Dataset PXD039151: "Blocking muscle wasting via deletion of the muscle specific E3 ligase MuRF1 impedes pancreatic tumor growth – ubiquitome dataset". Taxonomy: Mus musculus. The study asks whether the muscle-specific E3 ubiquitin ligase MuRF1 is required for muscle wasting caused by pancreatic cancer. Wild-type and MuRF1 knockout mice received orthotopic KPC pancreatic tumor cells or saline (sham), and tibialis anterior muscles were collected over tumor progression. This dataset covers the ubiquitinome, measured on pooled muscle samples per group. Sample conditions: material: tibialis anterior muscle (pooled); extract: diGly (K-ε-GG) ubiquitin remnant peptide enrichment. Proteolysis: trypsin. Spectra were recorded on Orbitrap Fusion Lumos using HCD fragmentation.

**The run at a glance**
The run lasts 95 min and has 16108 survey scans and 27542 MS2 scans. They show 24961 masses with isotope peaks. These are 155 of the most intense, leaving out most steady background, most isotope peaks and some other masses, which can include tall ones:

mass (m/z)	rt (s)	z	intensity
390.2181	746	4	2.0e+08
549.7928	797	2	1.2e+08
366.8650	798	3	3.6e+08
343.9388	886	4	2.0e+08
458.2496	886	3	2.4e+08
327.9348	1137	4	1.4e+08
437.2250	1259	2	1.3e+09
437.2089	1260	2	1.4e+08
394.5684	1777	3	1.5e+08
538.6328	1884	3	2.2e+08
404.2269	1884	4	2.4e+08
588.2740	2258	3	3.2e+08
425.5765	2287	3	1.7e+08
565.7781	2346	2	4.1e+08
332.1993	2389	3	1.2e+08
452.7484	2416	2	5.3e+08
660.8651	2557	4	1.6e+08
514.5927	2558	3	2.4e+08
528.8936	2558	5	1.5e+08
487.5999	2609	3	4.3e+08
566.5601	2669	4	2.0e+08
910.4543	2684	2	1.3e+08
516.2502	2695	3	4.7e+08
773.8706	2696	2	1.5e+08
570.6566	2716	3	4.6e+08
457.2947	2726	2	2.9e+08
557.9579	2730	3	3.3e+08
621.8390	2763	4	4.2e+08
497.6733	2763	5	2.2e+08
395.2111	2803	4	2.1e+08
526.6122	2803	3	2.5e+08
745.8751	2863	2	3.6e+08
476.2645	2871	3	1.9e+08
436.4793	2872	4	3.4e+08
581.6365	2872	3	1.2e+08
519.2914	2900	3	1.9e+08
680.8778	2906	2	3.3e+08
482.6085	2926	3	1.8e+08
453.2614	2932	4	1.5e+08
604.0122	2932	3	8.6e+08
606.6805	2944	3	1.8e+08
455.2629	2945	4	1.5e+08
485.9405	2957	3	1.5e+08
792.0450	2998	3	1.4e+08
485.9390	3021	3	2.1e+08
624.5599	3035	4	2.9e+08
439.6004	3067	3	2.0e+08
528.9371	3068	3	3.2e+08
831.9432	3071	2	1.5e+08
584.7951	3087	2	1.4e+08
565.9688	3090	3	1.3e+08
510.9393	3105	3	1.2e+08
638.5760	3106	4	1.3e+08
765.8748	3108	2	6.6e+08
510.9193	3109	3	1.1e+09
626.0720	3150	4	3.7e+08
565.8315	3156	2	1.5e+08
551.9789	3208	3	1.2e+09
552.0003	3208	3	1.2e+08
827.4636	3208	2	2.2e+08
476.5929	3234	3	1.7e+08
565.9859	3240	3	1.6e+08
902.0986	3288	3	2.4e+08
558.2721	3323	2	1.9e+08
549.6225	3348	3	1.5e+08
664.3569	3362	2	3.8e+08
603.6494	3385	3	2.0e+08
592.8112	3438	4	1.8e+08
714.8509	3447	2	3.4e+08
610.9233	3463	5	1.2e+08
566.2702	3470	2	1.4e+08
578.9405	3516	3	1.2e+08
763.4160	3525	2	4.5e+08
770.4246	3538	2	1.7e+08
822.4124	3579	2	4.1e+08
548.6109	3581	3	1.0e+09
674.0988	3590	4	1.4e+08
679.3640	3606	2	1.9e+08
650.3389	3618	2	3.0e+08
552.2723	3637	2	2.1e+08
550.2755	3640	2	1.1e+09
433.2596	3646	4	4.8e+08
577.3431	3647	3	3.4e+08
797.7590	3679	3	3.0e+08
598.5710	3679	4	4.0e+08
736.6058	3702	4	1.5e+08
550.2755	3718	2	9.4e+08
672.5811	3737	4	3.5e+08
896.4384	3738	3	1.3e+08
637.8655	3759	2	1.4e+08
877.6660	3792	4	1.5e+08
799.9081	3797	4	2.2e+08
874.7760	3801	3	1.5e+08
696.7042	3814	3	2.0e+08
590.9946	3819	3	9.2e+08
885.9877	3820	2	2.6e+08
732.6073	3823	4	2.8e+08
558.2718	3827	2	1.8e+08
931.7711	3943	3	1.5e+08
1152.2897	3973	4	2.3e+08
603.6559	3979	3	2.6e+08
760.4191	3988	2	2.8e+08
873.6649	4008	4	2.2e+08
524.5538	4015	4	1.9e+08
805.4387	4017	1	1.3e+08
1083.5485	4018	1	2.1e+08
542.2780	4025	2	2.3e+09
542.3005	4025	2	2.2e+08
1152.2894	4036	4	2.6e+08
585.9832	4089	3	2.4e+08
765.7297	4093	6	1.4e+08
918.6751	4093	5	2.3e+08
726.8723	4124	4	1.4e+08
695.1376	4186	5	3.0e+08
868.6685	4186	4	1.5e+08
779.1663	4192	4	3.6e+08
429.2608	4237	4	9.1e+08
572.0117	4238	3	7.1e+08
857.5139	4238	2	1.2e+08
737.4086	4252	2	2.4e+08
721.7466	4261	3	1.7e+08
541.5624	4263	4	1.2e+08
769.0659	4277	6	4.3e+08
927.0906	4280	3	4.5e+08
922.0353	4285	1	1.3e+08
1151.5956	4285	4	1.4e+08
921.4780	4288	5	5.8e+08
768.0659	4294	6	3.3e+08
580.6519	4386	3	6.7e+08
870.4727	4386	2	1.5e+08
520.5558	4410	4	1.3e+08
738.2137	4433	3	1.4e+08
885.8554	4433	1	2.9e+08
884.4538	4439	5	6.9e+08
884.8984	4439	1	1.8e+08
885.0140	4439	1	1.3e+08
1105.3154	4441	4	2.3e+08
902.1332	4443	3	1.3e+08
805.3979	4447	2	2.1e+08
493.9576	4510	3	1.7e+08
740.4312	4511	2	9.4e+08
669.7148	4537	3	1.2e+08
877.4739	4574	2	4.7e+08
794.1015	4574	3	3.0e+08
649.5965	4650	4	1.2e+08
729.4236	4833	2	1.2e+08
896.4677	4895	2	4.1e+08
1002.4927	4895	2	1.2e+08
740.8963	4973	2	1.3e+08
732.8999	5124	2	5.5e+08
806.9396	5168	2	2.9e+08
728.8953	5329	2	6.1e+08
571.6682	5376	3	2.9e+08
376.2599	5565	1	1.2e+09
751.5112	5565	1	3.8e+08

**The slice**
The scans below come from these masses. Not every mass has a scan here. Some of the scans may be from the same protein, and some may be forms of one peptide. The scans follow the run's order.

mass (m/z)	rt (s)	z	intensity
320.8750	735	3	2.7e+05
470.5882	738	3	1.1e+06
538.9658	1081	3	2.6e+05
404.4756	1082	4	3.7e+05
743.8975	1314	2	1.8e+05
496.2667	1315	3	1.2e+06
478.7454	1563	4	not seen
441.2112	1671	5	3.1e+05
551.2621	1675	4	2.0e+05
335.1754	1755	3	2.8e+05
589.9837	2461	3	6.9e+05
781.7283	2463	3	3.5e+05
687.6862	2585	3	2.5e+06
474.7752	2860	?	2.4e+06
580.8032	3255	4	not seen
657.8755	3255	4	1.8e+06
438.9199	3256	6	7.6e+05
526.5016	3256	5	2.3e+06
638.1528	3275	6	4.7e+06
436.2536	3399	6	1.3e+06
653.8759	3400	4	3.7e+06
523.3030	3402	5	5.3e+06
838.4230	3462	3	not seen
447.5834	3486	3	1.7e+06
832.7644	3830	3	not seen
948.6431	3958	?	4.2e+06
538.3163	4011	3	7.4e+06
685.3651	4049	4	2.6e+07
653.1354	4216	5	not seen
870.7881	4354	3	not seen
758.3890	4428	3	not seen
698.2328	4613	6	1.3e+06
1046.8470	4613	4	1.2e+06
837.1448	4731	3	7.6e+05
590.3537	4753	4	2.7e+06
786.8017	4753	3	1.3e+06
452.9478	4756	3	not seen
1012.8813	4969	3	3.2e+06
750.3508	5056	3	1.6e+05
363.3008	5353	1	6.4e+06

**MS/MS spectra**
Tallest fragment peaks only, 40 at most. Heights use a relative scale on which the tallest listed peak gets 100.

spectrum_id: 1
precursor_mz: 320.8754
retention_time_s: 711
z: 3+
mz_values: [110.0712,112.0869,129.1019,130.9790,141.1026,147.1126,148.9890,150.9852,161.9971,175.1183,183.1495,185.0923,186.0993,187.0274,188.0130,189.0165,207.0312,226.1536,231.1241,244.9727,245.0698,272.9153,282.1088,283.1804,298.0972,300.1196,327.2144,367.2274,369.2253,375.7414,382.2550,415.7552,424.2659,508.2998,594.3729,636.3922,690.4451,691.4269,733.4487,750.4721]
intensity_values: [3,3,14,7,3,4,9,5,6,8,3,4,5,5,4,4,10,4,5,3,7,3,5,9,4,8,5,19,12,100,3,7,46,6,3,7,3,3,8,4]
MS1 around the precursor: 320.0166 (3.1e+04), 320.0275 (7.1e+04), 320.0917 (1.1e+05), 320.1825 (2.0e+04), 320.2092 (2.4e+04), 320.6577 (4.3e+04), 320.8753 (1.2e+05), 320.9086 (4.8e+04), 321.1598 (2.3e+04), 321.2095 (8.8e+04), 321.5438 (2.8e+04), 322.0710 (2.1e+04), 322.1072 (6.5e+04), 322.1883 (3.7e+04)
What it could be: {"IPPKRPPR": 0.99}
Identified fragments: 175.1183 (y1), 369.2253 (y3), 327.2144 (y5(2+)), 750.4721 (y6), 375.7414 (y6(2+)), 424.2659 (y7(2+)), 283.1804 (y7(3+)), 508.2998 (y4-NH3), 636.3922 (y5-NH3), 733.4487 (y6-NH3), 367.2274 (y6-NH3(2+)), 415.7552 (y7-NH3(2+)), 183.1495 (a2), 226.1536 (internal PK), 382.2550 (internal PKR), 112.0869 (immonium R-NH3)

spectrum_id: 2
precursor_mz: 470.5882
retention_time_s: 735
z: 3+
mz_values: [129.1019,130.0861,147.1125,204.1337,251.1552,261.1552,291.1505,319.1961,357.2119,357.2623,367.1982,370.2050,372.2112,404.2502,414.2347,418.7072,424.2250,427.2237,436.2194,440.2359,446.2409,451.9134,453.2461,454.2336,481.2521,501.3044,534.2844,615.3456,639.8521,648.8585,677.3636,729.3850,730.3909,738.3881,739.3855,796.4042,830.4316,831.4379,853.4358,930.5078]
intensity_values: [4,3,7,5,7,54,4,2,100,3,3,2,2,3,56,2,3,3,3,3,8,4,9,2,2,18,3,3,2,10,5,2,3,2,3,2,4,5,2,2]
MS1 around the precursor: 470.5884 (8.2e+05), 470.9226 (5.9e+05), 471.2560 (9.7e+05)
What it could be: {"K(+114.04)THVTNNPGTVK": 0.90}
Identified fragments: 147.1125 (y1), 404.2502 (y4), 501.3044 (y5), 251.1552 (y5(2+)), 615.3456 (y6), 729.3850 (y7), 830.4316 (y8), 481.2521 (b3), 129.1019 (y1-H2O), 130.0861 (y1-NH3)

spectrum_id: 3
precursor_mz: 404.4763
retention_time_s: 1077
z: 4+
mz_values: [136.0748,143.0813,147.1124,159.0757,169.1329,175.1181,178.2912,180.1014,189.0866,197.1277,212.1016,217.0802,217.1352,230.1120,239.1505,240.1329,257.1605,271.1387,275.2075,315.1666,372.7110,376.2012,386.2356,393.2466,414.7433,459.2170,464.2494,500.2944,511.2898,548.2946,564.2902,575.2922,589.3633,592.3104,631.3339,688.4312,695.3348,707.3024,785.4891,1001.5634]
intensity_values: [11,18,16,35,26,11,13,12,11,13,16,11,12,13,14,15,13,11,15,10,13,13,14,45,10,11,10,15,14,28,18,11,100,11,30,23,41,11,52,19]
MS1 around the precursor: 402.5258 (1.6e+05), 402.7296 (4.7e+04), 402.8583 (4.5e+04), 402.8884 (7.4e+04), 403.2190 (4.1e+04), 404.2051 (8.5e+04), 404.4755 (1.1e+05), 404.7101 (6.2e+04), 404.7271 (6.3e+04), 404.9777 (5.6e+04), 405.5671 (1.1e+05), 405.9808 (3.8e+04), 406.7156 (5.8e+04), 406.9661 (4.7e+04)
What it could be: {"ASAAAK(+114.04)SEPVSVQKK": 0.99}
Identified fragments: 147.1124 (y1), 275.2075 (y2), 589.3633 (y5), 197.1277 (y5(3+)), 688.4312 (y6), 785.4891 (y7), 393.2466 (y7(2+)), 1001.5634 (y9), 159.0757 (b2), 230.1120 (b3), 386.2356 (y3-NH3), 212.1016 (b3-H2O), 143.0813 (internal AA), 189.0866 (internal SE-CO), 217.0802 (internal SE), 257.1605 (internal QK), 315.1666 (internal SVQ), 459.2170 (internal K(+114.04)SE), 511.2898 (internal PVSVQ)

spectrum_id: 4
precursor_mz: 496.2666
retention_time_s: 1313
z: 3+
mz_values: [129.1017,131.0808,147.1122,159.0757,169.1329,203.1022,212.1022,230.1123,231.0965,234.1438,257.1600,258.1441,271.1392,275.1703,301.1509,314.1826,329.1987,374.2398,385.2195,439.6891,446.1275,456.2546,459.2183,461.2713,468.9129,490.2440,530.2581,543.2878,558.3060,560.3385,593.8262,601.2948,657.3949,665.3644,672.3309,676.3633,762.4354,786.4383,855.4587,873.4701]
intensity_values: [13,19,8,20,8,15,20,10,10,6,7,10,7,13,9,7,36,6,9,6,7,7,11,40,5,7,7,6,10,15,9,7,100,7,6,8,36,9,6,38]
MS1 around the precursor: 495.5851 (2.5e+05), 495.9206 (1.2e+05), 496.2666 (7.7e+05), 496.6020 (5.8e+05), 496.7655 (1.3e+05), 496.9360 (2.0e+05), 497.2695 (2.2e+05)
Against scan 3, this peptide measures about 128.10 Da lighter. Recurring here: that scan's b2, b3 and y1. Shifted by that mass, divided by the ion's charge: that scan's y5 to 461.2713 (y4 here), y6 to 560.3385 (y5 here), y7 to 657.3949 (y6 here), y7(2+) to 329.1987 (y6(2+) here), y9 to 873.4701 (y8 here).
What it could be: {"ASAAAK(+114.04)SEPVSVQK": 0.99}
Identified fragments: 147.1122 (y1), 275.1703 (y2), 374.2398 (y3), 461.2713 (y4), 560.3385 (y5), 657.3949 (y6), 329.1987 (y6(2+)), 786.4383 (y7), 873.4701 (y8), 558.3060 (y9(2+)), 593.8262 (y10(2+)), 159.0757 (b2), 230.1123 (b3), 301.1509 (b4), 129.1017 (y1-H2O), 257.1600 (y2-H2O), 258.1441 (y2-NH3), 855.4587 (y8-H2O), 212.1022 (b3-H2O), 131.0808 (a2), 314.1826 (internal AK(+114.04)), 385.2195 (internal AAK(+114.04)), 456.2546 (internal AAAK(+114.04)), 459.2183 (internal K(+114.04)SE), 530.2581 (internal AK(+114.04)SE)

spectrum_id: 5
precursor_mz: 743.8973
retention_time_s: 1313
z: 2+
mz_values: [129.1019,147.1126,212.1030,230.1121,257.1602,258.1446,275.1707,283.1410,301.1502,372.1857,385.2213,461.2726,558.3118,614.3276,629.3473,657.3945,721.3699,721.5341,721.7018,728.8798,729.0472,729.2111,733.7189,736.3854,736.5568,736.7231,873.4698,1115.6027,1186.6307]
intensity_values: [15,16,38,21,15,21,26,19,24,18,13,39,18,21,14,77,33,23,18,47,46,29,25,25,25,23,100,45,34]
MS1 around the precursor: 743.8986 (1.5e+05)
Same neutral mass as scan 4, in a different charge state and at about the same time. The peaks in common include scan 4's b3, b4, y1, y2, y4, y6, y8 and y9(2+).
What it could be: {"ASAAAK(+114.04)SEPVSVQK": 0.99}
Identified fragments: 147.1126 (y1), 275.1707 (y2), 461.2726 (y4), 657.3945 (y6), 873.4698 (y8), 1115.6027 (y9), 558.3118 (y9(2+)), 1186.6307 (y10), 629.3473 (y11(2+)), 230.1121 (b3), 301.1502 (b4), 372.1857 (b5), 614.3276 (b6), 129.1019 (y1-H2O), 257.1602 (y2-H2O), 258.1446 (y2-NH3), 212.1030 (b3-H2O), 283.1410 (b4-H2O), 385.2213 (internal AAK(+114.04))

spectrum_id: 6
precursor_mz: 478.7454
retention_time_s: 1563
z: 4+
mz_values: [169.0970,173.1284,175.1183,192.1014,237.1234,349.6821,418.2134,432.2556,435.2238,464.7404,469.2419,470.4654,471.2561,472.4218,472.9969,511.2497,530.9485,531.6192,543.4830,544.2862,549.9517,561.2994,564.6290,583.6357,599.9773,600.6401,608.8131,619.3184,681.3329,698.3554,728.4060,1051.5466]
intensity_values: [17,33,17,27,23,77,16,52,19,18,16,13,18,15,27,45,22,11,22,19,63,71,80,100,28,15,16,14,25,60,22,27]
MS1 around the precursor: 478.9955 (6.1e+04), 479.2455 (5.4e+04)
What it could be: {"YTK(+114.04)LRDWHHEVSAR": 0.99}
Identified fragments: 175.1183 (y1), 432.2556 (y4), 561.2994 (y5), 698.3554 (y6), 349.6821 (y6(2+)), 418.2134 (y7(2+)), 511.2497 (y8(2+)), 469.2419 (y11(3+)), 549.9517 (y12(3+)), 583.6357 (y13(3+)), 681.3329 (y6-NH3), 237.1234 (a2)

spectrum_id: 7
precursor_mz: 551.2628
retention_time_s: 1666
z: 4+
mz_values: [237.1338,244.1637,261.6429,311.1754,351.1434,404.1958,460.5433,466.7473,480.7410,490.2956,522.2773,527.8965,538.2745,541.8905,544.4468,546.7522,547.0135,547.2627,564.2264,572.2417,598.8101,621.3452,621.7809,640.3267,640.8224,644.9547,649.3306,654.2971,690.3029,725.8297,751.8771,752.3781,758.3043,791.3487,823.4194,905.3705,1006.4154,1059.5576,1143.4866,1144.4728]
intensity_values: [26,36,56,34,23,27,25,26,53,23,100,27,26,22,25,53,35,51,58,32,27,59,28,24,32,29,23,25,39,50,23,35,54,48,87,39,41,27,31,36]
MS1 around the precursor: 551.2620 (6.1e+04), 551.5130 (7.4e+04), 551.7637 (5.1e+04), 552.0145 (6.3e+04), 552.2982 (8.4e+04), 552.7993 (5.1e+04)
What it could be: {"LRHDVMAHVHTFGHC(+57.02)C(+57.02)PK": 0.99}
Identified fragments: 244.1637 (y2), 404.1958 (y3), 564.2264 (y4), 351.1434 (y5(2+)), 758.3043 (y6), 905.3705 (y7), 1006.4154 (y8), 1143.4866 (y9), 572.2417 (y9(2+)), 621.7809 (y10(2+)), 690.3029 (y11(2+)), 460.5433 (y11(3+)), 725.8297 (y12(2+)), 791.3487 (y13(2+)), 527.8965 (y13(3+)), 644.9547 (y16(3+)), 522.2773 (b4), 261.6429 (b4(2+)), 621.3452 (b5), 311.1754 (b5(2+)), 752.3781 (b6), 823.4194 (b7), 480.7410 (b8(2+)), 1059.5576 (b9), 598.8101 (b10(2+)), 649.3306 (b11(2+)), 640.3267 (b11-H2O(2+)), 640.8224 (b11-NH3(2+)), 546.7522 (prec-H2O(4+)), 547.0135 (prec-NH3(4+)), 237.1338 (internal HV), 547.2627 (prec-NH3(4+) M+1)

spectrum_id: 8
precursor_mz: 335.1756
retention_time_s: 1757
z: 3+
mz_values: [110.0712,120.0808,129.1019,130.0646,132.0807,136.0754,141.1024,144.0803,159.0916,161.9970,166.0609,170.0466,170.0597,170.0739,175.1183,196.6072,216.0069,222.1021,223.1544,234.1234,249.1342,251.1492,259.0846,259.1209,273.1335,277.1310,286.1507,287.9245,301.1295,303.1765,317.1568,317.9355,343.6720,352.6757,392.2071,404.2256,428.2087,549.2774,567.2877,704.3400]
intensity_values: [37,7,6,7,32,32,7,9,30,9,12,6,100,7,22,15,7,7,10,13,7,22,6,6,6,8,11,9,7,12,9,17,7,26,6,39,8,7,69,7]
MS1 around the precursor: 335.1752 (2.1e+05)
What it could be: {"WLHYTQR": 0.99}
Identified fragments: 175.1183 (y1), 303.1765 (y2), 404.2256 (y3), 567.2877 (y4), 704.3400 (y5), 352.6757 (y5(2+)), 286.1507 (y2-NH3), 549.2774 (y4-H2O), 343.6720 (y5-H2O(2+)), 223.1544 (internal LH-CO), 251.1492 (internal LH), 273.1335 (internal HY-CO), 301.1295 (internal HY), 110.0712 (immonium H), 136.0754 (immonium Y), 159.0916 (immonium W)

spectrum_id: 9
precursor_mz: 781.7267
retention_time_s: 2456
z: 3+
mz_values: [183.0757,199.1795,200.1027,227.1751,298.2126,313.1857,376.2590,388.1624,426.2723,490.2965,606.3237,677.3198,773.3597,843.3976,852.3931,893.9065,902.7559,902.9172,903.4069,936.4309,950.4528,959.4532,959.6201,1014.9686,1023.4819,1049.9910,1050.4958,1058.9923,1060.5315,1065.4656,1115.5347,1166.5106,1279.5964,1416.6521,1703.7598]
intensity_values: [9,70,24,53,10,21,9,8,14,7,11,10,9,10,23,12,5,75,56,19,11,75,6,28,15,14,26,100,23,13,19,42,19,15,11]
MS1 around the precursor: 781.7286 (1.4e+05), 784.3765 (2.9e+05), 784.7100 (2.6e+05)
What it could be: {"ILAQITGTEHLTESEN(+0.98)DNTKK": 0.80, "ILAQITGTEHLTESENDN(+0.98)TKK": 0.10}
The doubt is over which residue is modified.
Identified fragments (best match): 376.2590 (y3), 490.2965 (y4), 936.4309 (y8), 1065.4656 (y9), 1166.5106 (y10), 1279.5964 (y11), 1416.6521 (y12), 773.3597 (y13(2+)), 1703.7598 (y15), 852.3931 (y15(2+)), 902.9172 (y16(2+)), 959.4532 (y17(2+)), 1023.4819 (y18(2+)), 1058.9923 (y19(2+)), 1115.5347 (y20(2+)), 227.1751 (b2), 298.2126 (b3), 426.2723 (b4), 843.3976 (y15-H2O(2+)), 893.9065 (y16-H2O(2+)), 950.4528 (y17-H2O(2+)), 1014.9686 (y18-NH3(2+)), 1049.9910 (y19-H2O(2+)), 1050.4958 (y19-NH3(2+)), 199.1795 (a2), 200.1027 (internal AQ), 313.1857 (internal LAQ)

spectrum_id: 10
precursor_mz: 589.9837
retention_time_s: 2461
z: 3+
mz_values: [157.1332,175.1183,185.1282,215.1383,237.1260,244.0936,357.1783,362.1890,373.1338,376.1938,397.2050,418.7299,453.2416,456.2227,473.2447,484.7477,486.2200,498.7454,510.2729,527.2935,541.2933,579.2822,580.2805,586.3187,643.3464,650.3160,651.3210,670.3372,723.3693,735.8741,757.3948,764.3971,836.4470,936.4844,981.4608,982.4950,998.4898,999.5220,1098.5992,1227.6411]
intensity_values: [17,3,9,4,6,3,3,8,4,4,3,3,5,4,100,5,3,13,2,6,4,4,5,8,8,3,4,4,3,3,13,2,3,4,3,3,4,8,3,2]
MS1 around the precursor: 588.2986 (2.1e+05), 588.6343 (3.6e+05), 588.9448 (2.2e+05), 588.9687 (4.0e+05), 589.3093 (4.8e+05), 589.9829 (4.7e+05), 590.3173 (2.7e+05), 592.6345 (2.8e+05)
What it could be: {"ALIDQEVK(+114.04)NGIPSNR": 0.99}
Identified fragments: 175.1183 (y1), 376.1938 (y3), 473.2447 (y4), 237.1260 (y4(2+)), 643.3464 (y6), 757.3948 (y7), 999.5220 (y8), 1098.5992 (y9), 1227.6411 (y10), 735.8741 (y12(2+)), 185.1282 (b2), 541.2933 (b5), 670.3372 (b6), 456.2227 (y4-NH3), 982.4950 (y8-NH3), 157.1332 (a2), 244.0936 (internal DQ), 357.1783 (internal IDQ), 373.1338 (internal DQE), 486.2200 (internal IDQE), 527.2935 (internal K(+114.04)NGI)

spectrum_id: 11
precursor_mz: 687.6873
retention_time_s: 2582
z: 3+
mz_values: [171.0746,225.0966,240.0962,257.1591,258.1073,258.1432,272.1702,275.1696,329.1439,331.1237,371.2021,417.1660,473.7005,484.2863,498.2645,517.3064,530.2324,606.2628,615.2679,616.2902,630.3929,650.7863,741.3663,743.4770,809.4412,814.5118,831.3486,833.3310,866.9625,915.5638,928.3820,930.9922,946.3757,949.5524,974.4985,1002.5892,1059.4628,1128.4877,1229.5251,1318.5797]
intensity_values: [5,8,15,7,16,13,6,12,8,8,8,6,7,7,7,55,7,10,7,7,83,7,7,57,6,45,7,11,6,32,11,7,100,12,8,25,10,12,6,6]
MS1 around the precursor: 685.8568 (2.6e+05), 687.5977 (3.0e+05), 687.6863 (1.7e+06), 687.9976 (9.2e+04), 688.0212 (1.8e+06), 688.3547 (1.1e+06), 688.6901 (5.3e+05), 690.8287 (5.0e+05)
What it could be: {"(+42.01)-ASGADSKGDDLSTAILK(+114.04)QK": 0.99}
Identified fragments: 275.1696 (y2), 517.3064 (y3), 630.3929 (y4), 743.4770 (y5), 814.5118 (y6), 915.5638 (y7), 1002.5892 (y8), 809.4412 (y14(2+)), 866.9625 (y15(2+)), 930.9922 (y17(2+)), 974.4985 (y18(2+)), 258.1073 (b3), 329.1439 (b4), 831.3486 (b9), 946.3757 (b10), 473.7005 (b10(2+)), 1059.4628 (b11), 530.2324 (b11(2+)), 1318.5797 (b14), 257.1591 (y2-H2O), 258.1432 (y2-NH3), 240.0962 (b3-H2O), 928.3820 (b10-H2O), 1128.4877 (b12-H2O), 1229.5251 (b13-H2O), 615.2679 (b13-H2O(2+)), 650.7863 (b14-H2O(2+)), 331.1237 (internal SGAD), 371.2021 (internal K(+114.04)Q), 484.2863 (internal LK(+114.04)Q)

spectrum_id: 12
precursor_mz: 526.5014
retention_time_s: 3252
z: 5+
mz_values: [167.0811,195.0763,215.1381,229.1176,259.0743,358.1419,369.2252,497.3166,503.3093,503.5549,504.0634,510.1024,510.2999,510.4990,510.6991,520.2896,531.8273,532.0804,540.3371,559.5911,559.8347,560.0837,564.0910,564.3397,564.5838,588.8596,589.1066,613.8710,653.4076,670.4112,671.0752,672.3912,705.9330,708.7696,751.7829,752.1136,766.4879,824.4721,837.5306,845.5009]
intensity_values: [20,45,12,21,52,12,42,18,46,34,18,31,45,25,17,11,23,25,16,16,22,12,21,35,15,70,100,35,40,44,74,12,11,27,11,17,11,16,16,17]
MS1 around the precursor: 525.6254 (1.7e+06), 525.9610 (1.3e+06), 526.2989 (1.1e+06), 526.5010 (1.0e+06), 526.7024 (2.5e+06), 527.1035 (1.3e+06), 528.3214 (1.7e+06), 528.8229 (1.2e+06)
What it could be: {"EM(+15.99)VELPLRHPALFK(+114.04)AIGVKPPR": 0.99}
Identified fragments: 369.2252 (y3), 497.3166 (y4), 653.4076 (y6), 766.4879 (y7), 837.5306 (y8), 540.3371 (y9(2+)), 613.8710 (y10(2+)), 670.4112 (y11(2+)), 705.9330 (y12(2+)), 503.3093 (y13(3+)), 671.0752 (y17(3+)), 708.7696 (y18(3+)), 751.7829 (y19(3+)), 531.8273 (y9-NH3(2+)), 259.0743 (b2-H2O), 358.1419 (b3-H2O), 229.1176 (internal VE), 672.3912 (internal PLRHPA), 752.1136 (y19(3+) M+1)

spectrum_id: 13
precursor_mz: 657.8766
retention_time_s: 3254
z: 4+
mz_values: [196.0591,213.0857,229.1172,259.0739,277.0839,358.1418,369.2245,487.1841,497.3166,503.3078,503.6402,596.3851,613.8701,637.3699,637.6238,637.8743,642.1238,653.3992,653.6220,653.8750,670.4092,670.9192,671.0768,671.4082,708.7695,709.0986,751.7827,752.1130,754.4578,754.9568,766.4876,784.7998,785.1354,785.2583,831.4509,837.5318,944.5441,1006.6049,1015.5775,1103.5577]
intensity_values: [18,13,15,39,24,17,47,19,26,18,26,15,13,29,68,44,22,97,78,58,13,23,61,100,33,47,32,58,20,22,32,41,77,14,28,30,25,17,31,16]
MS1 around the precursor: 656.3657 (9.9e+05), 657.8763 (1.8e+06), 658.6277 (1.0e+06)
The same neutral mass as scan 12, at another charge and at about the same time. The peaks in common include that scan's y7, y8, y10(2+), y11(2+), y13(3+), y17(3+), y18(3+) and y19(3+).
What it could be: {"EM(+15.99)VELPLRHPALFK(+114.04)AIGVKPPR": 0.99}
Identified fragments: 369.2245 (y3), 497.3166 (y4), 596.3851 (y5), 653.3992 (y6), 766.4876 (y7), 837.5318 (y8), 613.8701 (y10(2+)), 670.4092 (y11(2+)), 754.4578 (y13(2+)), 503.3078 (y13(3+)), 671.0768 (y17(3+)), 708.7695 (y18(3+)), 751.7827 (y19(3+)), 784.7998 (y20(3+)), 277.0839 (b2), 213.0857 (b2-CH4SO), 259.0739 (b2-H2O), 358.1418 (b3-H2O), 487.1841 (b4-H2O), 1103.5577 (b9-H2O), 653.6220 (prec-NH3(4+)), 229.1172 (internal VE), 503.6402 (y13(3+) M+1), 653.8750 (prec-NH3(4+) M+1), 671.4082 (y17(3+) M+1), 709.0986 (y18(3+) M+1), 752.1130 (y19(3+) M+1), 754.9568 (y13(2+) M+1), 785.1354 (y20(3+) M+1)

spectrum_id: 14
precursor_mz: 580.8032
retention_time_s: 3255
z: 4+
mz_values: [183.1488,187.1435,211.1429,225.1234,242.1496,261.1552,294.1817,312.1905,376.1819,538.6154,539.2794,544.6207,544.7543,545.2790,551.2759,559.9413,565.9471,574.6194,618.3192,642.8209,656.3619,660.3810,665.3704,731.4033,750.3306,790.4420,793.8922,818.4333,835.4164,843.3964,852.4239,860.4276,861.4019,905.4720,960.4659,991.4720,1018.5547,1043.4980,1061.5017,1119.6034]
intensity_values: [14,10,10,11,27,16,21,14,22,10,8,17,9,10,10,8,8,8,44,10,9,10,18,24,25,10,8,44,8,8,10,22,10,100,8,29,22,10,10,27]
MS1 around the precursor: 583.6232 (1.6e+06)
What it could be: {"LQGGKDFNMPLTISSLK(+114.04)DGGK": 0.99}
Identified fragments: 261.1552 (y3), 376.1819 (y4), 618.3192 (y5), 731.4033 (y6), 818.4333 (y7), 905.4720 (y8), 1018.5547 (y9), 1119.6034 (y10), 665.3704 (y12(2+)), 242.1496 (b2), 860.4276 (b8), 991.4720 (b9), 544.7543 (b10(2+)), 656.3619 (y12-H2O(2+)), 225.1234 (b2-NH3), 843.3964 (b8-NH3), 642.8209 (b12-H2O(2+)), 183.1488 (internal PL-CO), 211.1429 (internal PL), 294.1817 (internal PLT-H2O), 312.1905 (internal PLT)

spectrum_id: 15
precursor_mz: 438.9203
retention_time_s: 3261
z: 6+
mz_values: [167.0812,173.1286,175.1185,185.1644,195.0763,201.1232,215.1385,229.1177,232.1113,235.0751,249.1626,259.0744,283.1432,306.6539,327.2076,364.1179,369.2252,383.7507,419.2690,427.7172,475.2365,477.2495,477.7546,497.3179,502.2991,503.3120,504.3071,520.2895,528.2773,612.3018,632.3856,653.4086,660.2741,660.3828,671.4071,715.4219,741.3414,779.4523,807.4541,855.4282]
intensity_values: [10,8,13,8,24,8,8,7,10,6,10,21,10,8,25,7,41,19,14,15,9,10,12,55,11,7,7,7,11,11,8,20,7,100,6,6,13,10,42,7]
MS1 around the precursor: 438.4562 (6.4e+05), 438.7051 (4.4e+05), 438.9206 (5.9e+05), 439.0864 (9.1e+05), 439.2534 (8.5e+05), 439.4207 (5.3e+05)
The same neutral mass as scan 13, at another charge and at about the same time. The peaks in common include that scan's y3, y4, y6 and y13(3+).
What it could be: {"EM(+15.99)VELPLRHPALFK(+114.04)AIGVKPPR": 0.90}
Identified fragments: 175.1185 (y1), 369.2252 (y3), 497.3179 (y4), 249.1626 (y4(2+)), 653.4086 (y6), 327.2076 (y6(2+)), 383.7507 (y7(2+)), 419.2690 (y8(2+)), 503.3120 (y13(3+)), 259.0744 (b2-H2O), 504.3071 (internal PLRH)

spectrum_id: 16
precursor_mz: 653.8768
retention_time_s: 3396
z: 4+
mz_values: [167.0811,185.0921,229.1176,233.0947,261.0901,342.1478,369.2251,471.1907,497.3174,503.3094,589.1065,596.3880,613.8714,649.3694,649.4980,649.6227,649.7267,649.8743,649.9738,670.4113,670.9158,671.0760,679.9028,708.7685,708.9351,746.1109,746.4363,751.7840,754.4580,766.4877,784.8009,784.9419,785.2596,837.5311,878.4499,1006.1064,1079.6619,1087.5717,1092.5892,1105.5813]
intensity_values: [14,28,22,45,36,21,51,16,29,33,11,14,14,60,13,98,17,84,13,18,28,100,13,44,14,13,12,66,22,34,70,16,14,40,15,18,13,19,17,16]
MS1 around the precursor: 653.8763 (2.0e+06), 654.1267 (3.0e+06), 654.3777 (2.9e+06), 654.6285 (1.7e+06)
Relative to scan 12, this peptide measures about 15.99 Da lighter. Shared peaks include that scan's y7, y8, y10(2+), y11(2+), y13(3+), y17(3+), y18(3+) and y19(3+).
What it could be: {"EMVELPLRHPALFK(+114.04)AIGVKPPR": 0.99}
Identified fragments: 369.2251 (y3), 497.3174 (y4), 596.3880 (y5), 766.4877 (y7), 837.5311 (y8), 1079.6619 (y9), 613.8714 (y10(2+)), 670.4113 (y11(2+)), 754.4580 (y13(2+)), 503.3094 (y13(3+)), 1006.1064 (y17(2+)), 671.0760 (y17(3+)), 708.7685 (y18(3+)), 751.7840 (y19(3+)), 784.8009 (y20(3+)), 261.0901 (b2), 1105.5813 (b9), 342.1478 (b3-H2O), 471.1907 (b4-H2O), 1087.5717 (b9-H2O), 233.0947 (a2), 649.3694 (prec-H2O(4+)), 649.6227 (prec-NH3(4+)), 229.1176 (internal VE), 649.8743 (prec-NH3(4+) M+1), 670.9158 (y11(2+) M+1)

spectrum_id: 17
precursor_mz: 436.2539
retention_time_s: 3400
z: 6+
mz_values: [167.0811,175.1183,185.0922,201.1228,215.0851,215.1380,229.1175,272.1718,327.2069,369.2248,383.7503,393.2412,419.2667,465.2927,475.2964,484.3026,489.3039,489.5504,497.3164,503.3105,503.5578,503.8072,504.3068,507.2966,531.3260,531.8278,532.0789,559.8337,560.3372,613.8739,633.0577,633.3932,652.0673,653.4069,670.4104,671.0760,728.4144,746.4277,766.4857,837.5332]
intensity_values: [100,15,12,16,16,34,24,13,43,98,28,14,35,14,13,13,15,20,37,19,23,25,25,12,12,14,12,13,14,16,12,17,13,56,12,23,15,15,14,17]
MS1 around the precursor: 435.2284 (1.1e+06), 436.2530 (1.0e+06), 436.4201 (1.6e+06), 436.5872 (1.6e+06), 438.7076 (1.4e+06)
The same neutral mass as scan 16, at another charge and at about the same time. The peaks in common include scan 16's y3, y4, y7, y8, y10(2+), y11(2+), y13(3+) and y17(3+).
What it could be: {"EMVELPLRHPALFK(+114.04)AIGVKPPR": 0.99}
Identified fragments: 175.1183 (y1), 272.1718 (y2), 369.2248 (y3), 497.3164 (y4), 653.4069 (y6), 327.2069 (y6(2+)), 766.4857 (y7), 383.7503 (y7(2+)), 837.5332 (y8), 419.2667 (y8(2+)), 613.8739 (y10(2+)), 670.4104 (y11(2+)), 503.3105 (y13(3+)), 671.0760 (y17(3+)), 531.8278 (y9-NH3(2+)), 201.1228 (internal VE-CO), 229.1175 (internal VE), 504.3068 (internal PLRH)

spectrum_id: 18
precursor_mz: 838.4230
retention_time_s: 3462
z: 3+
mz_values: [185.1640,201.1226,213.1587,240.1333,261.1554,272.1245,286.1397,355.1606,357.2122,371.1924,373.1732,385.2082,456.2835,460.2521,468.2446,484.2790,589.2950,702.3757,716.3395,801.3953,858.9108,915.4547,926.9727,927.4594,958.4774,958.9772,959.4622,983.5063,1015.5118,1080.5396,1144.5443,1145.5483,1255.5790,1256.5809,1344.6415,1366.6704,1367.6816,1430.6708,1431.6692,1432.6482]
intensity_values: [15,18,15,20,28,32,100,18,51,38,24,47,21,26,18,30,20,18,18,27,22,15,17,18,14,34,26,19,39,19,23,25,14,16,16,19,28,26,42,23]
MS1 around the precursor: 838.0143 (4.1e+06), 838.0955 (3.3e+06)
What it could be: {"IGDVVLSIDGISAQ(+0.98)GM(+15.99)THLEAQNK": 0.90}
Identified fragments: 261.1554 (y2), 460.2521 (y4), 589.2950 (y5), 702.3757 (y6), 1144.5443 (y10), 1344.6415 (y12), 1431.6692 (y13), 716.3395 (y13(2+)), 801.3953 (y15(2+)), 858.9108 (y16(2+)), 915.4547 (y17(2+)), 1015.5118 (y19(2+)), 286.1397 (b3), 385.2082 (b4), 484.2790 (b5), 1255.5790 (y11-H2O), 1256.5809 (y11-NH3), 983.5063 (y19-CH4SO(2+)), 357.2122 (a4), 456.2835 (a5), 185.1640 (internal VL-CO), 201.1226 (internal LS), 213.1587 (internal VL), 272.1245 (internal GDV), 371.1924 (internal GDVV), 373.1732 (internal SIDG), 1145.5483 (y10 M+1)

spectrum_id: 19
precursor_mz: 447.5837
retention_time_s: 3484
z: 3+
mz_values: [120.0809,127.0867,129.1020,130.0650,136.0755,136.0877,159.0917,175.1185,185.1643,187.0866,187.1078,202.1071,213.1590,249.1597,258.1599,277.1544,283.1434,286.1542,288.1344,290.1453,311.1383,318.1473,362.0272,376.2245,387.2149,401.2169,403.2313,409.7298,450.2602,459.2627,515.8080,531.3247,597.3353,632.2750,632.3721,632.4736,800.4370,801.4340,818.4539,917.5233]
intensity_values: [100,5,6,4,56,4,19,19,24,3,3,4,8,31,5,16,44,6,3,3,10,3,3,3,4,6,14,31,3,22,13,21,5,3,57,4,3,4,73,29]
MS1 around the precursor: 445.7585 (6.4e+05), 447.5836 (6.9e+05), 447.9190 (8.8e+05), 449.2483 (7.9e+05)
What it could be: {"FYIVWTKLDR": 0.99}
Identified fragments: 175.1185 (y1), 290.1453 (y2), 403.2313 (y3), 531.3247 (y4), 632.3721 (y5), 818.4539 (y6), 409.7298 (y6(2+)), 917.5233 (y7), 459.2627 (y7(2+)), 515.8080 (y8(2+)), 597.3353 (y9(2+)), 311.1383 (b2), 800.4370 (y6-H2O), 801.4340 (y6-NH3), 401.2169 (y6-NH3(2+)), 450.2602 (y7-H2O(2+)), 283.1434 (a2), 185.1643 (internal IV-CO), 213.1590 (internal IV), 249.1597 (internal YI-CO), 258.1599 (internal VW-CO), 277.1544 (internal YI), 286.1542 (internal VW), 288.1344 (internal WT), 376.2245 (internal YIV), 120.0809 (immonium F), 136.0755 (immonium Y), 159.0917 (immonium W)

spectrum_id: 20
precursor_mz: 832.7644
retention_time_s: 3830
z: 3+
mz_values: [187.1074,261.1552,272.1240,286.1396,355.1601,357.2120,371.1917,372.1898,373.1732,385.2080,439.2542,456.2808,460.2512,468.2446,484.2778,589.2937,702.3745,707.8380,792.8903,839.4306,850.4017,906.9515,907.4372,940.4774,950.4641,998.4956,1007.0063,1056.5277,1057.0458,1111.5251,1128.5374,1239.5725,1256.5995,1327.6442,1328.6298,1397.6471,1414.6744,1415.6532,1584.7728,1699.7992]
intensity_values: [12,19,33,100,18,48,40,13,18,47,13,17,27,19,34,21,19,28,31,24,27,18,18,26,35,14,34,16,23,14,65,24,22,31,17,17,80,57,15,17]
Relative to scan 18, this peptide measures about 16.98 Da lighter. The peaks in common include that scan's b3, b4, b5, y2, y4, y5 and y6. Shifted by that mass, divided by the ion's charge: that scan's y12 to 1327.6442, y13 to 1414.6744, y13(2+) to 707.8380, y15(2+) to 792.8903, y17(2+) to 906.9515.
What it could be: {"IGDVVLSIDGISAQGMTHLEAQNK": 0.99}
Identified fragments: 261.1552 (y2), 460.2512 (y4), 589.2937 (y5), 702.3745 (y6), 839.4306 (y7), 940.4774 (y8), 1128.5374 (y10), 1256.5995 (y11), 1327.6442 (y12), 1414.6744 (y13), 707.8380 (y13(2+)), 1584.7728 (y15), 792.8903 (y15(2+)), 1699.7992 (y16), 850.4017 (y16(2+)), 906.9515 (y17(2+)), 950.4641 (y18(2+)), 1007.0063 (y19(2+)), 1056.5277 (y20(2+)), 286.1396 (b3), 385.2080 (b4), 484.2778 (b5), 372.1898 (y3-NH3), 1111.5251 (y10-NH3), 1239.5725 (y11-NH3), 1397.6471 (y13-NH3), 998.4956 (y19-NH3(2+)), 357.2120 (a4), 456.2808 (a5), 272.1240 (internal GDV), 371.1917 (internal GDVV), 373.1732 (internal SIDG)

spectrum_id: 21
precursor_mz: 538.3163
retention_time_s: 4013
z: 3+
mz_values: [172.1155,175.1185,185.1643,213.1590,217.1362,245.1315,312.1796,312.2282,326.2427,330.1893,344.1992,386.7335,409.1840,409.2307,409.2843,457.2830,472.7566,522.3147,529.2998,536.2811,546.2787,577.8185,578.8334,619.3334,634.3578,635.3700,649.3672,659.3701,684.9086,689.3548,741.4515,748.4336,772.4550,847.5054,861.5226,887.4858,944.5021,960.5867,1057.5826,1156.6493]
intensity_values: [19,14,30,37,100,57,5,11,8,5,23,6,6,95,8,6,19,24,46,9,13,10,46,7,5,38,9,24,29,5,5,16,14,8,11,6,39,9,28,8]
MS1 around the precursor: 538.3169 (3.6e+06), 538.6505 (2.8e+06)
What it could be: {"MLVLVLGDLHIPHR": 0.99}
Identified fragments: 175.1185 (y1), 312.1796 (y2), 409.2307 (y3), 522.3147 (y4), 659.3701 (y5), 330.1893 (y5(2+)), 772.4550 (y6), 386.7335 (y6(2+)), 887.4858 (y7), 944.5021 (y8), 472.7566 (y8(2+)), 1057.5826 (y9), 529.2998 (y9(2+)), 1156.6493 (y10), 578.8334 (y10(2+)), 635.3700 (y11(2+)), 684.9086 (y12(2+)), 741.4515 (y13(2+)), 245.1315 (b2), 344.1992 (b3), 457.2830 (b4), 217.1362 (a2), 185.1643 (internal LV-CO), 213.1590 (internal LV), 312.2282 (internal VLV), 326.2427 (internal LVL)

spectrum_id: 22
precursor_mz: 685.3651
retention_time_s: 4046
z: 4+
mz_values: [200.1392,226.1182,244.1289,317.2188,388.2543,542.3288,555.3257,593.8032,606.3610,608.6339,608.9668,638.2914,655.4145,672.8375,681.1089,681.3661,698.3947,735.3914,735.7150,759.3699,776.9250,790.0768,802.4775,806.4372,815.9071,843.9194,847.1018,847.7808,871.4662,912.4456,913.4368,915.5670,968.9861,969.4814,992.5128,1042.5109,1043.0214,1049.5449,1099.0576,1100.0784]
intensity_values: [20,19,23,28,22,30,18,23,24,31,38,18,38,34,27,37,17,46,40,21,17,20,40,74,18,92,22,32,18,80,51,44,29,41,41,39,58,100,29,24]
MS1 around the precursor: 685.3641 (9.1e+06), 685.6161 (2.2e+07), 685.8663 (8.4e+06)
What it could be: {"KATAAVIFLHGLGDTGHGWAEAFAGIK": 0.99}
Identified fragments: 317.2188 (y3), 388.2543 (y4), 606.3610 (y6), 735.3914 (y7), 806.4372 (y8), 992.5128 (y9), 1049.5449 (y10), 593.8032 (y11(2+)), 672.8375 (y13(2+)), 843.9194 (y17(2+)), 912.4456 (y18(2+)), 608.6339 (y18(3+)), 968.9861 (y19(2+)), 1042.5109 (y20(2+)), 1099.0576 (y21(2+)), 847.1018 (y25(3+)), 200.1392 (b2), 542.3288 (b6), 655.4145 (b7), 802.4775 (b8), 915.5670 (b9), 555.3257 (b11(2+)), 776.9250 (b16(2+)), 681.1089 (prec-NH3(4+)), 226.1182 (internal ATA-H2O), 244.1289 (internal ATA), 608.9668 (y18(3+) M+1), 681.3661 (prec-NH3(4+) M+1), 969.4814 (y19(2+) M+1), 1043.0214 (y20(2+) M+1)

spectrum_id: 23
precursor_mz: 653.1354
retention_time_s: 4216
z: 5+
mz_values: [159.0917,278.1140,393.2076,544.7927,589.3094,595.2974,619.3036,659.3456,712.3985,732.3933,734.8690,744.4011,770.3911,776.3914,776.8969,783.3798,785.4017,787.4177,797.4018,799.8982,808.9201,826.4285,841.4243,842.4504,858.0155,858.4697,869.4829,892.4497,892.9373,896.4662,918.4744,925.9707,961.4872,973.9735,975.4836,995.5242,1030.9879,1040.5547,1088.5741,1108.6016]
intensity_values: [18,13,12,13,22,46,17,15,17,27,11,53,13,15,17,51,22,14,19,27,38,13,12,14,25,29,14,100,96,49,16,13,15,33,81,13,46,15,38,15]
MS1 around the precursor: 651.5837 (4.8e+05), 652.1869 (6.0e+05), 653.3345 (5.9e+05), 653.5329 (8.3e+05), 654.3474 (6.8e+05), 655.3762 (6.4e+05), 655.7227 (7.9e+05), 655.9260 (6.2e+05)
What it could be: {"AKEEFQELLLEYSELFYELELDAKPSK": 0.60}
Identified fragments: 841.4243 (y14(2+)), 1030.9879 (y17(2+)), 975.4836 (b8), 1088.5741 (b9), 544.7927 (b9(2+)), 869.4829 (y8-H2O)

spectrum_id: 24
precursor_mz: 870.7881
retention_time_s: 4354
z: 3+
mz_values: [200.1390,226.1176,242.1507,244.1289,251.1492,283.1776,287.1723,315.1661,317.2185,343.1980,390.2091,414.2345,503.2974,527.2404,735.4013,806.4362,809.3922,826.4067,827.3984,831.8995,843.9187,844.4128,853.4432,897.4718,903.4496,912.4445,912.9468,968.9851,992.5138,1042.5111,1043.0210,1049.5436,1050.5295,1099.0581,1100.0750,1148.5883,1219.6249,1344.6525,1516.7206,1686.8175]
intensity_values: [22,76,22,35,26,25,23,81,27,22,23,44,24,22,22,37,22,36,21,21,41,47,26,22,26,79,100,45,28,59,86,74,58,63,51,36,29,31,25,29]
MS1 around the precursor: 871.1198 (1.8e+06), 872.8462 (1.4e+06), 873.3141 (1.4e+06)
Compared with scan 22, the neutral mass is about 128.09 Da lighter. Shared peaks include that scan's y8, y9, y10, y17(2+), y18(2+), y19(2+), y20(2+) and y21(2+). Moved by the same mass: scan 22's b6 to 414.2345 (b5 here).
What it could be: {"ATAAVIFLHGLGDTGHGWAEAFAGIK": 0.99}
Identified fragments: 317.2185 (y3), 735.4013 (y7), 806.4362 (y8), 992.5138 (y9), 1049.5436 (y10), 1344.6525 (y13), 1516.7206 (y15), 1686.8175 (y17), 843.9187 (y17(2+)), 912.4445 (y18(2+)), 968.9851 (y19(2+)), 1042.5111 (y20(2+)), 1099.0581 (y21(2+)), 1148.5883 (y22(2+)), 1219.6249 (y24(2+)), 244.1289 (b3), 315.1661 (b4), 414.2345 (b5), 903.4496 (y18-H2O(2+)), 226.1176 (b3-H2O), 287.1723 (a4), 242.1507 (internal AAV), 251.1492 (internal LH), 343.1980 (internal TAAV), 844.4128 (y17(2+) M+1), 912.9468 (y18(2+) M+1), 1043.0210 (y20(2+) M+1)

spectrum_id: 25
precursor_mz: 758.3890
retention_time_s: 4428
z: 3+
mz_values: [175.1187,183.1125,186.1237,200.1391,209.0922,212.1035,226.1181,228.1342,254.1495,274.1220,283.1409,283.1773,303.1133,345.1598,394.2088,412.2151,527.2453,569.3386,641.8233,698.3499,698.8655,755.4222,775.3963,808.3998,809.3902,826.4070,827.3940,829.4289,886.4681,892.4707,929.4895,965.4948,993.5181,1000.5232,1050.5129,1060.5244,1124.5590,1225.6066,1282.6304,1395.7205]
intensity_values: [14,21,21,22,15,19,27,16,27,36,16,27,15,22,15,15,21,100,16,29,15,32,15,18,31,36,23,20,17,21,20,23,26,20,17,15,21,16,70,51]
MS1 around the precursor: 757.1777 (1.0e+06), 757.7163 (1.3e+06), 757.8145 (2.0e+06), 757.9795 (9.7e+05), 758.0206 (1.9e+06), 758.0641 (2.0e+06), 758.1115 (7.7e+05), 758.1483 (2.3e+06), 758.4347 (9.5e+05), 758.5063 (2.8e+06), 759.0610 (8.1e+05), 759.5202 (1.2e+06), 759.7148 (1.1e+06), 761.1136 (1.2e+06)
What it could be: {"LC(+57.02)AASLYVLGTMTHWPPTVR": 0.99}
Identified fragments: 175.1187 (y1), 569.3386 (y5), 755.4222 (y6), 892.4707 (y7), 993.5181 (y8), 1124.5590 (y9), 1225.6066 (y10), 1282.6304 (y11), 641.8233 (y11(2+)), 1395.7205 (y12), 698.3499 (y12(2+)), 829.4289 (y14(2+)), 929.4895 (y16(2+)), 1000.5232 (y18(2+)), 274.1220 (b2), 345.1598 (b3), 228.1342 (y4-NH3(2+)), 303.1133 (internal C(+57.02)AA)

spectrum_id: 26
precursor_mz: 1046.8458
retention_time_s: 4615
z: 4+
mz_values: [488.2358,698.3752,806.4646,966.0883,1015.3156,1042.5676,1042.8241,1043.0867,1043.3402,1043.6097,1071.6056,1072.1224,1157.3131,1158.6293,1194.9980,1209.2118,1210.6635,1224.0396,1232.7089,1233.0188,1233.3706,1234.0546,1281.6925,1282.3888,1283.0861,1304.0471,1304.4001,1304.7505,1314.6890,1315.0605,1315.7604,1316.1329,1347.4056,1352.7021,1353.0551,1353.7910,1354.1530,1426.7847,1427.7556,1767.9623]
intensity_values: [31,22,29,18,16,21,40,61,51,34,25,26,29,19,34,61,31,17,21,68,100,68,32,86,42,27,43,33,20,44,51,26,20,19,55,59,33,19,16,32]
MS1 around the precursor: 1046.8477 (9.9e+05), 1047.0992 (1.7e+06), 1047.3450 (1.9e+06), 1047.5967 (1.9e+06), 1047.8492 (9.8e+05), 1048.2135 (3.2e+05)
What it could be: {"KNVFIIGATNRPDIIDPAILRPGRLDQLIYIPLPDEK": 0.60}
Identified fragments: 488.2358 (y4), 698.3752 (y6), 1209.2118 (y21(2+)), 806.4646 (y21(3+)), 1157.3131 (y31(3+)), 1194.9980 (y32(3+)), 1232.7089 (y33(3+)), 1426.7847 (b13), 1767.9623 (b16)

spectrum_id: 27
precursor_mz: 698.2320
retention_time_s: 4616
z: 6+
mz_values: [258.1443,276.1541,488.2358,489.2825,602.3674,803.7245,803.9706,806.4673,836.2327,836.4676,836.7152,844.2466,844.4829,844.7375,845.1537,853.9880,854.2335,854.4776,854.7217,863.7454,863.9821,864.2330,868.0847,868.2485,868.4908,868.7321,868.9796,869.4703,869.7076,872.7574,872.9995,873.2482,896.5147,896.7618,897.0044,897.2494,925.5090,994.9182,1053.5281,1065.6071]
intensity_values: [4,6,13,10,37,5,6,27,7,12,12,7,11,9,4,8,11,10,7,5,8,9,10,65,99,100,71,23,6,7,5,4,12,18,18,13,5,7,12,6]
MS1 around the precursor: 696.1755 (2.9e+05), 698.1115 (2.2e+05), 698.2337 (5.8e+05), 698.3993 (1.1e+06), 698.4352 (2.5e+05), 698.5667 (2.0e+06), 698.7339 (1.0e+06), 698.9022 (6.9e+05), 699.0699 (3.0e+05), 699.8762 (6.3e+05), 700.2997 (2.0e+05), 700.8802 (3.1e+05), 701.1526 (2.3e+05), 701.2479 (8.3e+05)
What it could be: {"KNVFIIGATNRPDIIDPAILRPGRLDQLIYIPLPDEK": 0.60}
Identified fragments: 276.1541 (y2), 488.2358 (y4), 806.4673 (y21(3+)), 489.2825 (b4), 602.3674 (b5), 258.1443 (y2-H2O), 925.5090 (y16-NH3(2+))

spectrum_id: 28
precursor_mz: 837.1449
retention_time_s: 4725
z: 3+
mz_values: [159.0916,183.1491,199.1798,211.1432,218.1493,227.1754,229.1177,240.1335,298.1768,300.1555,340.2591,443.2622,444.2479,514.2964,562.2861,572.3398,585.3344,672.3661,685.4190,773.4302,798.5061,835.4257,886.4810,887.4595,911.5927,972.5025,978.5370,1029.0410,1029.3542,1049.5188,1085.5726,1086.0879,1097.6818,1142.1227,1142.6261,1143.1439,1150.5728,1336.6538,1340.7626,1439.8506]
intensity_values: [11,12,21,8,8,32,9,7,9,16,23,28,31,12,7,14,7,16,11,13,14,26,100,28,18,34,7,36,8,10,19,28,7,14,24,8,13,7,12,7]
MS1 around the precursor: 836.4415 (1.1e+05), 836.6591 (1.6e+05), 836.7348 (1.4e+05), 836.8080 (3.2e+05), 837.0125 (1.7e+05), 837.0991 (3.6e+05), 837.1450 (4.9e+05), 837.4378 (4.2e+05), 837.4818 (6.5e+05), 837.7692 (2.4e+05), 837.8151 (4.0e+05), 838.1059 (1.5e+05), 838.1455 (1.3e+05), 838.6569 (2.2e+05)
What it could be: {"LLLLIGDPEGPRLPYQAEFLVR": 0.90, "AAPLSLC(+57.02)ALTAVDQSVLLLKPEAK via the M+1 peak": 0.05}
The evidence is split between these peptides.
Identified fragments (best match): 773.4302 (y13(2+)), 886.4810 (y15(2+)), 972.5025 (y17(2+)), 1029.0410 (y18(2+)), 1142.1227 (y20(2+)), 227.1754 (b2), 340.2591 (b3), 685.4190 (b13-H2O(2+)), 199.1798 (a2), 183.1491 (internal LP-CO), 211.1432 (internal LP), 1142.6261 (y20(2+) M+1)
Probably co-isolated: VEAVYVLGTQLWTDVYSAAPAGAK, 3+, precursor 837.10. Ions: 218.1493 (y2), 229.1177 (b2), 300.1555 (b3), 443.2622 (y5), 514.2964 (y6), 562.2861 (b5), 585.3344 (y7), 672.3661 (y8), 835.4257 (y9), 1049.5188 (y11), 1150.5728 (y12), 1336.6538 (y13)

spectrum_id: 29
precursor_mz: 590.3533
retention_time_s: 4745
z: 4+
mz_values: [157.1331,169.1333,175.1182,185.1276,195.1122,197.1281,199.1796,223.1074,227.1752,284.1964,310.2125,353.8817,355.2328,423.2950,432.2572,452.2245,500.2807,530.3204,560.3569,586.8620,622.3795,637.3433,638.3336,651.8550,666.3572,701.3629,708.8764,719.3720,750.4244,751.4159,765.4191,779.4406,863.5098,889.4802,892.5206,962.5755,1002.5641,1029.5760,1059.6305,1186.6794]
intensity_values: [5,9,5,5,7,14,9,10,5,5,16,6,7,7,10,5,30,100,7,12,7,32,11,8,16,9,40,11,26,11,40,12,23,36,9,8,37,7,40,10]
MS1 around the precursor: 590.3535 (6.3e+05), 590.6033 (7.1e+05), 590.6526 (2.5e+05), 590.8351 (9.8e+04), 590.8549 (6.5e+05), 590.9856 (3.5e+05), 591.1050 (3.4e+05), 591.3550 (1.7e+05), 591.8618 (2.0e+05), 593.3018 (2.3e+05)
What it could be: {"KWTTTTLGLLAIPVIIHPIDR": 0.99}
Identified fragments: 175.1182 (y1), 500.2807 (y4), 637.3433 (y5), 750.4244 (y6), 863.5098 (y7), 432.2572 (y7(2+)), 962.5755 (y8), 1059.6305 (y9), 530.3204 (y9(2+)), 353.8817 (y9(3+)), 586.8620 (y10(2+)), 622.3795 (y11(2+)), 719.3720 (b6), 889.4802 (b8), 1002.5641 (b9), 1186.6794 (b11), 701.3629 (b6-H2O), 157.1331 (internal LA-CO), 169.1333 (internal PV-CO), 185.1276 (internal LA), 197.1281 (internal PV), 199.1796 (internal LL-CO), 227.1752 (internal LL), 284.1964 (internal LGL), 310.2125 (internal IPV), 355.2328 (internal GLLA), 423.2950 (internal IPVI), 560.3569 (internal PVIIH)

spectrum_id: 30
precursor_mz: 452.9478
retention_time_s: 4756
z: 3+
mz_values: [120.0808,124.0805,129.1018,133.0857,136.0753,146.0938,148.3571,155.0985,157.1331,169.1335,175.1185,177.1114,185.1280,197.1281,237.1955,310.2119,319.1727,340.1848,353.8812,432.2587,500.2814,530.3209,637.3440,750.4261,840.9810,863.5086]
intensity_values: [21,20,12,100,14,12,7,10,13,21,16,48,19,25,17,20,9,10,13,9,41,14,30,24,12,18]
Relative to scan 29, the neutral mass is about 1001.56 Da lighter. Shared peaks include that scan's y1, y4, y5, y6, y7, y7(2+), y9(2+) and y9(3+).
What it could be: {"LAIPVIIHPIDR": 0.90}
Identified fragments: 175.1185 (y1), 500.2814 (y4), 637.3440 (y5), 319.1727 (y5(2+)), 750.4261 (y6), 863.5086 (y7), 432.2587 (y7(2+)), 530.3209 (y9(2+)), 353.8812 (y9(3+)), 185.1280 (b2), 157.1331 (a2), 310.2119 (internal IPV)

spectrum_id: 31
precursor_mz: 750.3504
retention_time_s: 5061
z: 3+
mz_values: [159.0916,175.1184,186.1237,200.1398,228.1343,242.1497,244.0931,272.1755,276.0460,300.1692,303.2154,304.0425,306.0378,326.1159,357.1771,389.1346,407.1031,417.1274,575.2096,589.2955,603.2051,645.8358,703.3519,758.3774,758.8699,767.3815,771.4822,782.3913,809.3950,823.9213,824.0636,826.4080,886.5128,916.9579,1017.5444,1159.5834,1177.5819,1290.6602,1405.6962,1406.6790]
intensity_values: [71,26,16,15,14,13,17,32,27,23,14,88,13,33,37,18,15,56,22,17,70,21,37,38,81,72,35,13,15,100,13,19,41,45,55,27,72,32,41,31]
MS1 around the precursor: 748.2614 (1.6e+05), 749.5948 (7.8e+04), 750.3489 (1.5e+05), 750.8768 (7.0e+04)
What it could be: {"C(+39.99)C(+57.02)LWIQDLC(+57.02)MDLQNLKR": 0.90}
Identified fragments: 175.1184 (y1), 303.2154 (y2), 771.4822 (y6), 886.5128 (y7), 1017.5444 (y8), 1177.5819 (y9), 589.2955 (y9(2+)), 1290.6602 (y10), 645.8358 (y10(2+)), 1405.6962 (y11), 703.3519 (y11(2+)), 767.3815 (y12(2+)), 823.9213 (y13(2+)), 916.9579 (y14(2+)), 304.0425 (b2), 417.1274 (b3), 603.2051 (b4), 200.1398 (y3-NH3(2+)), 1159.5834 (y9-H2O), 758.3774 (y12-H2O(2+)), 758.8699 (y12-NH3(2+)), 276.0460 (a2), 389.1346 (a3), 575.2096 (a4), 228.1343 (internal NL), 242.1497 (internal IQ), 244.0931 (internal QD), 272.1755 (internal LW-CO), 300.1692 (internal LW), 357.1771 (internal IQD), 407.1031 (internal C(+57.02)MD), 159.0916 (immonium W)

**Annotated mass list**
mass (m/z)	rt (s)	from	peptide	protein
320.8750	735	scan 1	IPPKRPPR	Pdlim5
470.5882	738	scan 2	K(+114.04)THVTNNPGTVK	Pdlim5
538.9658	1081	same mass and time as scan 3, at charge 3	ASAAAK(+114.04)SEPVSVQKK	Pdlim5
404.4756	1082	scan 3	ASAAAK(+114.04)SEPVSVQKK	Pdlim5
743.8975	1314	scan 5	ASAAAK(+114.04)SEPVSVQK	Pdlim5
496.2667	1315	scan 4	ASAAAK(+114.04)SEPVSVQK	Pdlim5
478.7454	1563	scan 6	YTK(+114.04)LRDWHHEVSAR	Pdlim5
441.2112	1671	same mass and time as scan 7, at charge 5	LRHDVMAHVHTFGHC(+57.02)C(+57.02)PK	Adsl
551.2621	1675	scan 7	LRHDVMAHVHTFGHC(+57.02)C(+57.02)PK	Adsl
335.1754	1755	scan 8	WLHYTQR	Sgca
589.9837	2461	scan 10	ALIDQEVK(+114.04)NGIPSNR	Lypla1
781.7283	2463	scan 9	ILAQITGTEHLTESEN(+0.98)DNTKK (site uncertain)	Pdlim5
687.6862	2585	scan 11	(+42.01)-ASGADSKGDDLSTAILK(+114.04)QK	Vcp
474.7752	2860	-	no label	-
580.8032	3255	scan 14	LQGGKDFNMPLTISSLK(+114.04)DGGK	Pdlim5
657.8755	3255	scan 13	EM(+15.99)VELPLRHPALFK(+114.04)AIGVKPPR	Vcp
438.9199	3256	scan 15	EM(+15.99)VELPLRHPALFK(+114.04)AIGVKPPR	Vcp
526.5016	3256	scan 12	EM(+15.99)VELPLRHPALFK(+114.04)AIGVKPPR	Vcp
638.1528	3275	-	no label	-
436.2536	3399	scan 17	EMVELPLRHPALFK(+114.04)AIGVKPPR	Vcp
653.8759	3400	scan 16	EMVELPLRHPALFK(+114.04)AIGVKPPR	Vcp
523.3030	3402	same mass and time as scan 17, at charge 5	EMVELPLRHPALFK(+114.04)AIGVKPPR	Vcp
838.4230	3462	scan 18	IGDVVLSIDGISAQ(+0.98)GM(+15.99)THLEAQNK	Pdlim5
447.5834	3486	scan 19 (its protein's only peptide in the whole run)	FYIVWTKLDR	Irgm1 (rests on one peptide)
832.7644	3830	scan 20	IGDVVLSIDGISAQGMTHLEAQNK	Pdlim5
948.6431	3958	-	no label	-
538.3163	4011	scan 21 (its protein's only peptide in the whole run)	MLVLVLGDLHIPHR	Vps29 (rests on one peptide)
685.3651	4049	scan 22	KATAAVIFLHGLGDTGHGWAEAFAGIK	Lypla1
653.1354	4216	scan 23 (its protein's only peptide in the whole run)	AKEEFQELLLEYSELFYELELDAKPSK (uncertain)	Arhgap35, if the peptide is right (rests on one peptide)
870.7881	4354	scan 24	ATAAVIFLHGLGDTGHGWAEAFAGIK	Lypla1
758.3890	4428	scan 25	LC(+57.02)AASLYVLGTMTHWPPTVR	Mtfp1
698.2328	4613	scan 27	KNVFIIGATNRPDIIDPAILRPGRLDQLIYIPLPDEK (uncertain)	Vcp, if the peptide is right
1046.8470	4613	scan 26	KNVFIIGATNRPDIIDPAILRPGRLDQLIYIPLPDEK (uncertain)	Vcp, if the peptide is right
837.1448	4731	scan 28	LLLLIGDPEGPRLPYQAEFLVR	Sgca
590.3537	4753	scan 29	KWTTTTLGLLAIPVIIHPIDR	Mtfp1
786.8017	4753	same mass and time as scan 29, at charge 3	KWTTTTLGLLAIPVIIHPIDR	Mtfp1
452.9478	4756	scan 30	LAIPVIIHPIDR	Mtfp1
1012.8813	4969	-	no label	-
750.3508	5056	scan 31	C(+39.99)C(+57.02)LWIQDLC(+57.02)MDLQNLKR	Adsl
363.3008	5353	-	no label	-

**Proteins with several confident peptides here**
- Scans 1, 2, 3, 4, 5, 6, 9, 14, 18 and 20: 8 peptides of PDZ and LIM domain 5 (Pdlim5, Q9CRA2). These scans cover residues 18-38, 46-69, 84-117, 162-182 and 196-209 of its 214 residues.
- Scans 7 and 31: 2 peptides of Adenylosuccinate lyase (Adsl, P54822). These scans cover residues 84-101 and 172-188 of its 484 residues.
- Scans 8 and 28: 2 peptides of Alpha-sarcoglycan (Sgca, P82350). These scans cover residues 75-81 and 120-141 of its 387 residues.
- Scans 10, 22 and 24: 3 peptides of Acyl-protein thioesterase 1 (Lypla1, P97823). These scans cover residues 19-45 and 98-112 of its 230 residues.
- Scans 11, 12, 13, 15, 16 and 17: 2 peptides of Transitional endoplasmic reticulum ATPase (Vcp, Q01853). These scans cover residues 2-20 and 218-239 of its 806 residues. Scans 26 and 27 may belong here too.
- Scans 25, 29 and 30: 3 peptides of Mitochondrial fission process protein 1 (Mtfp1, Q9CRB8). These scans cover residues 103-143 of its 166 residues.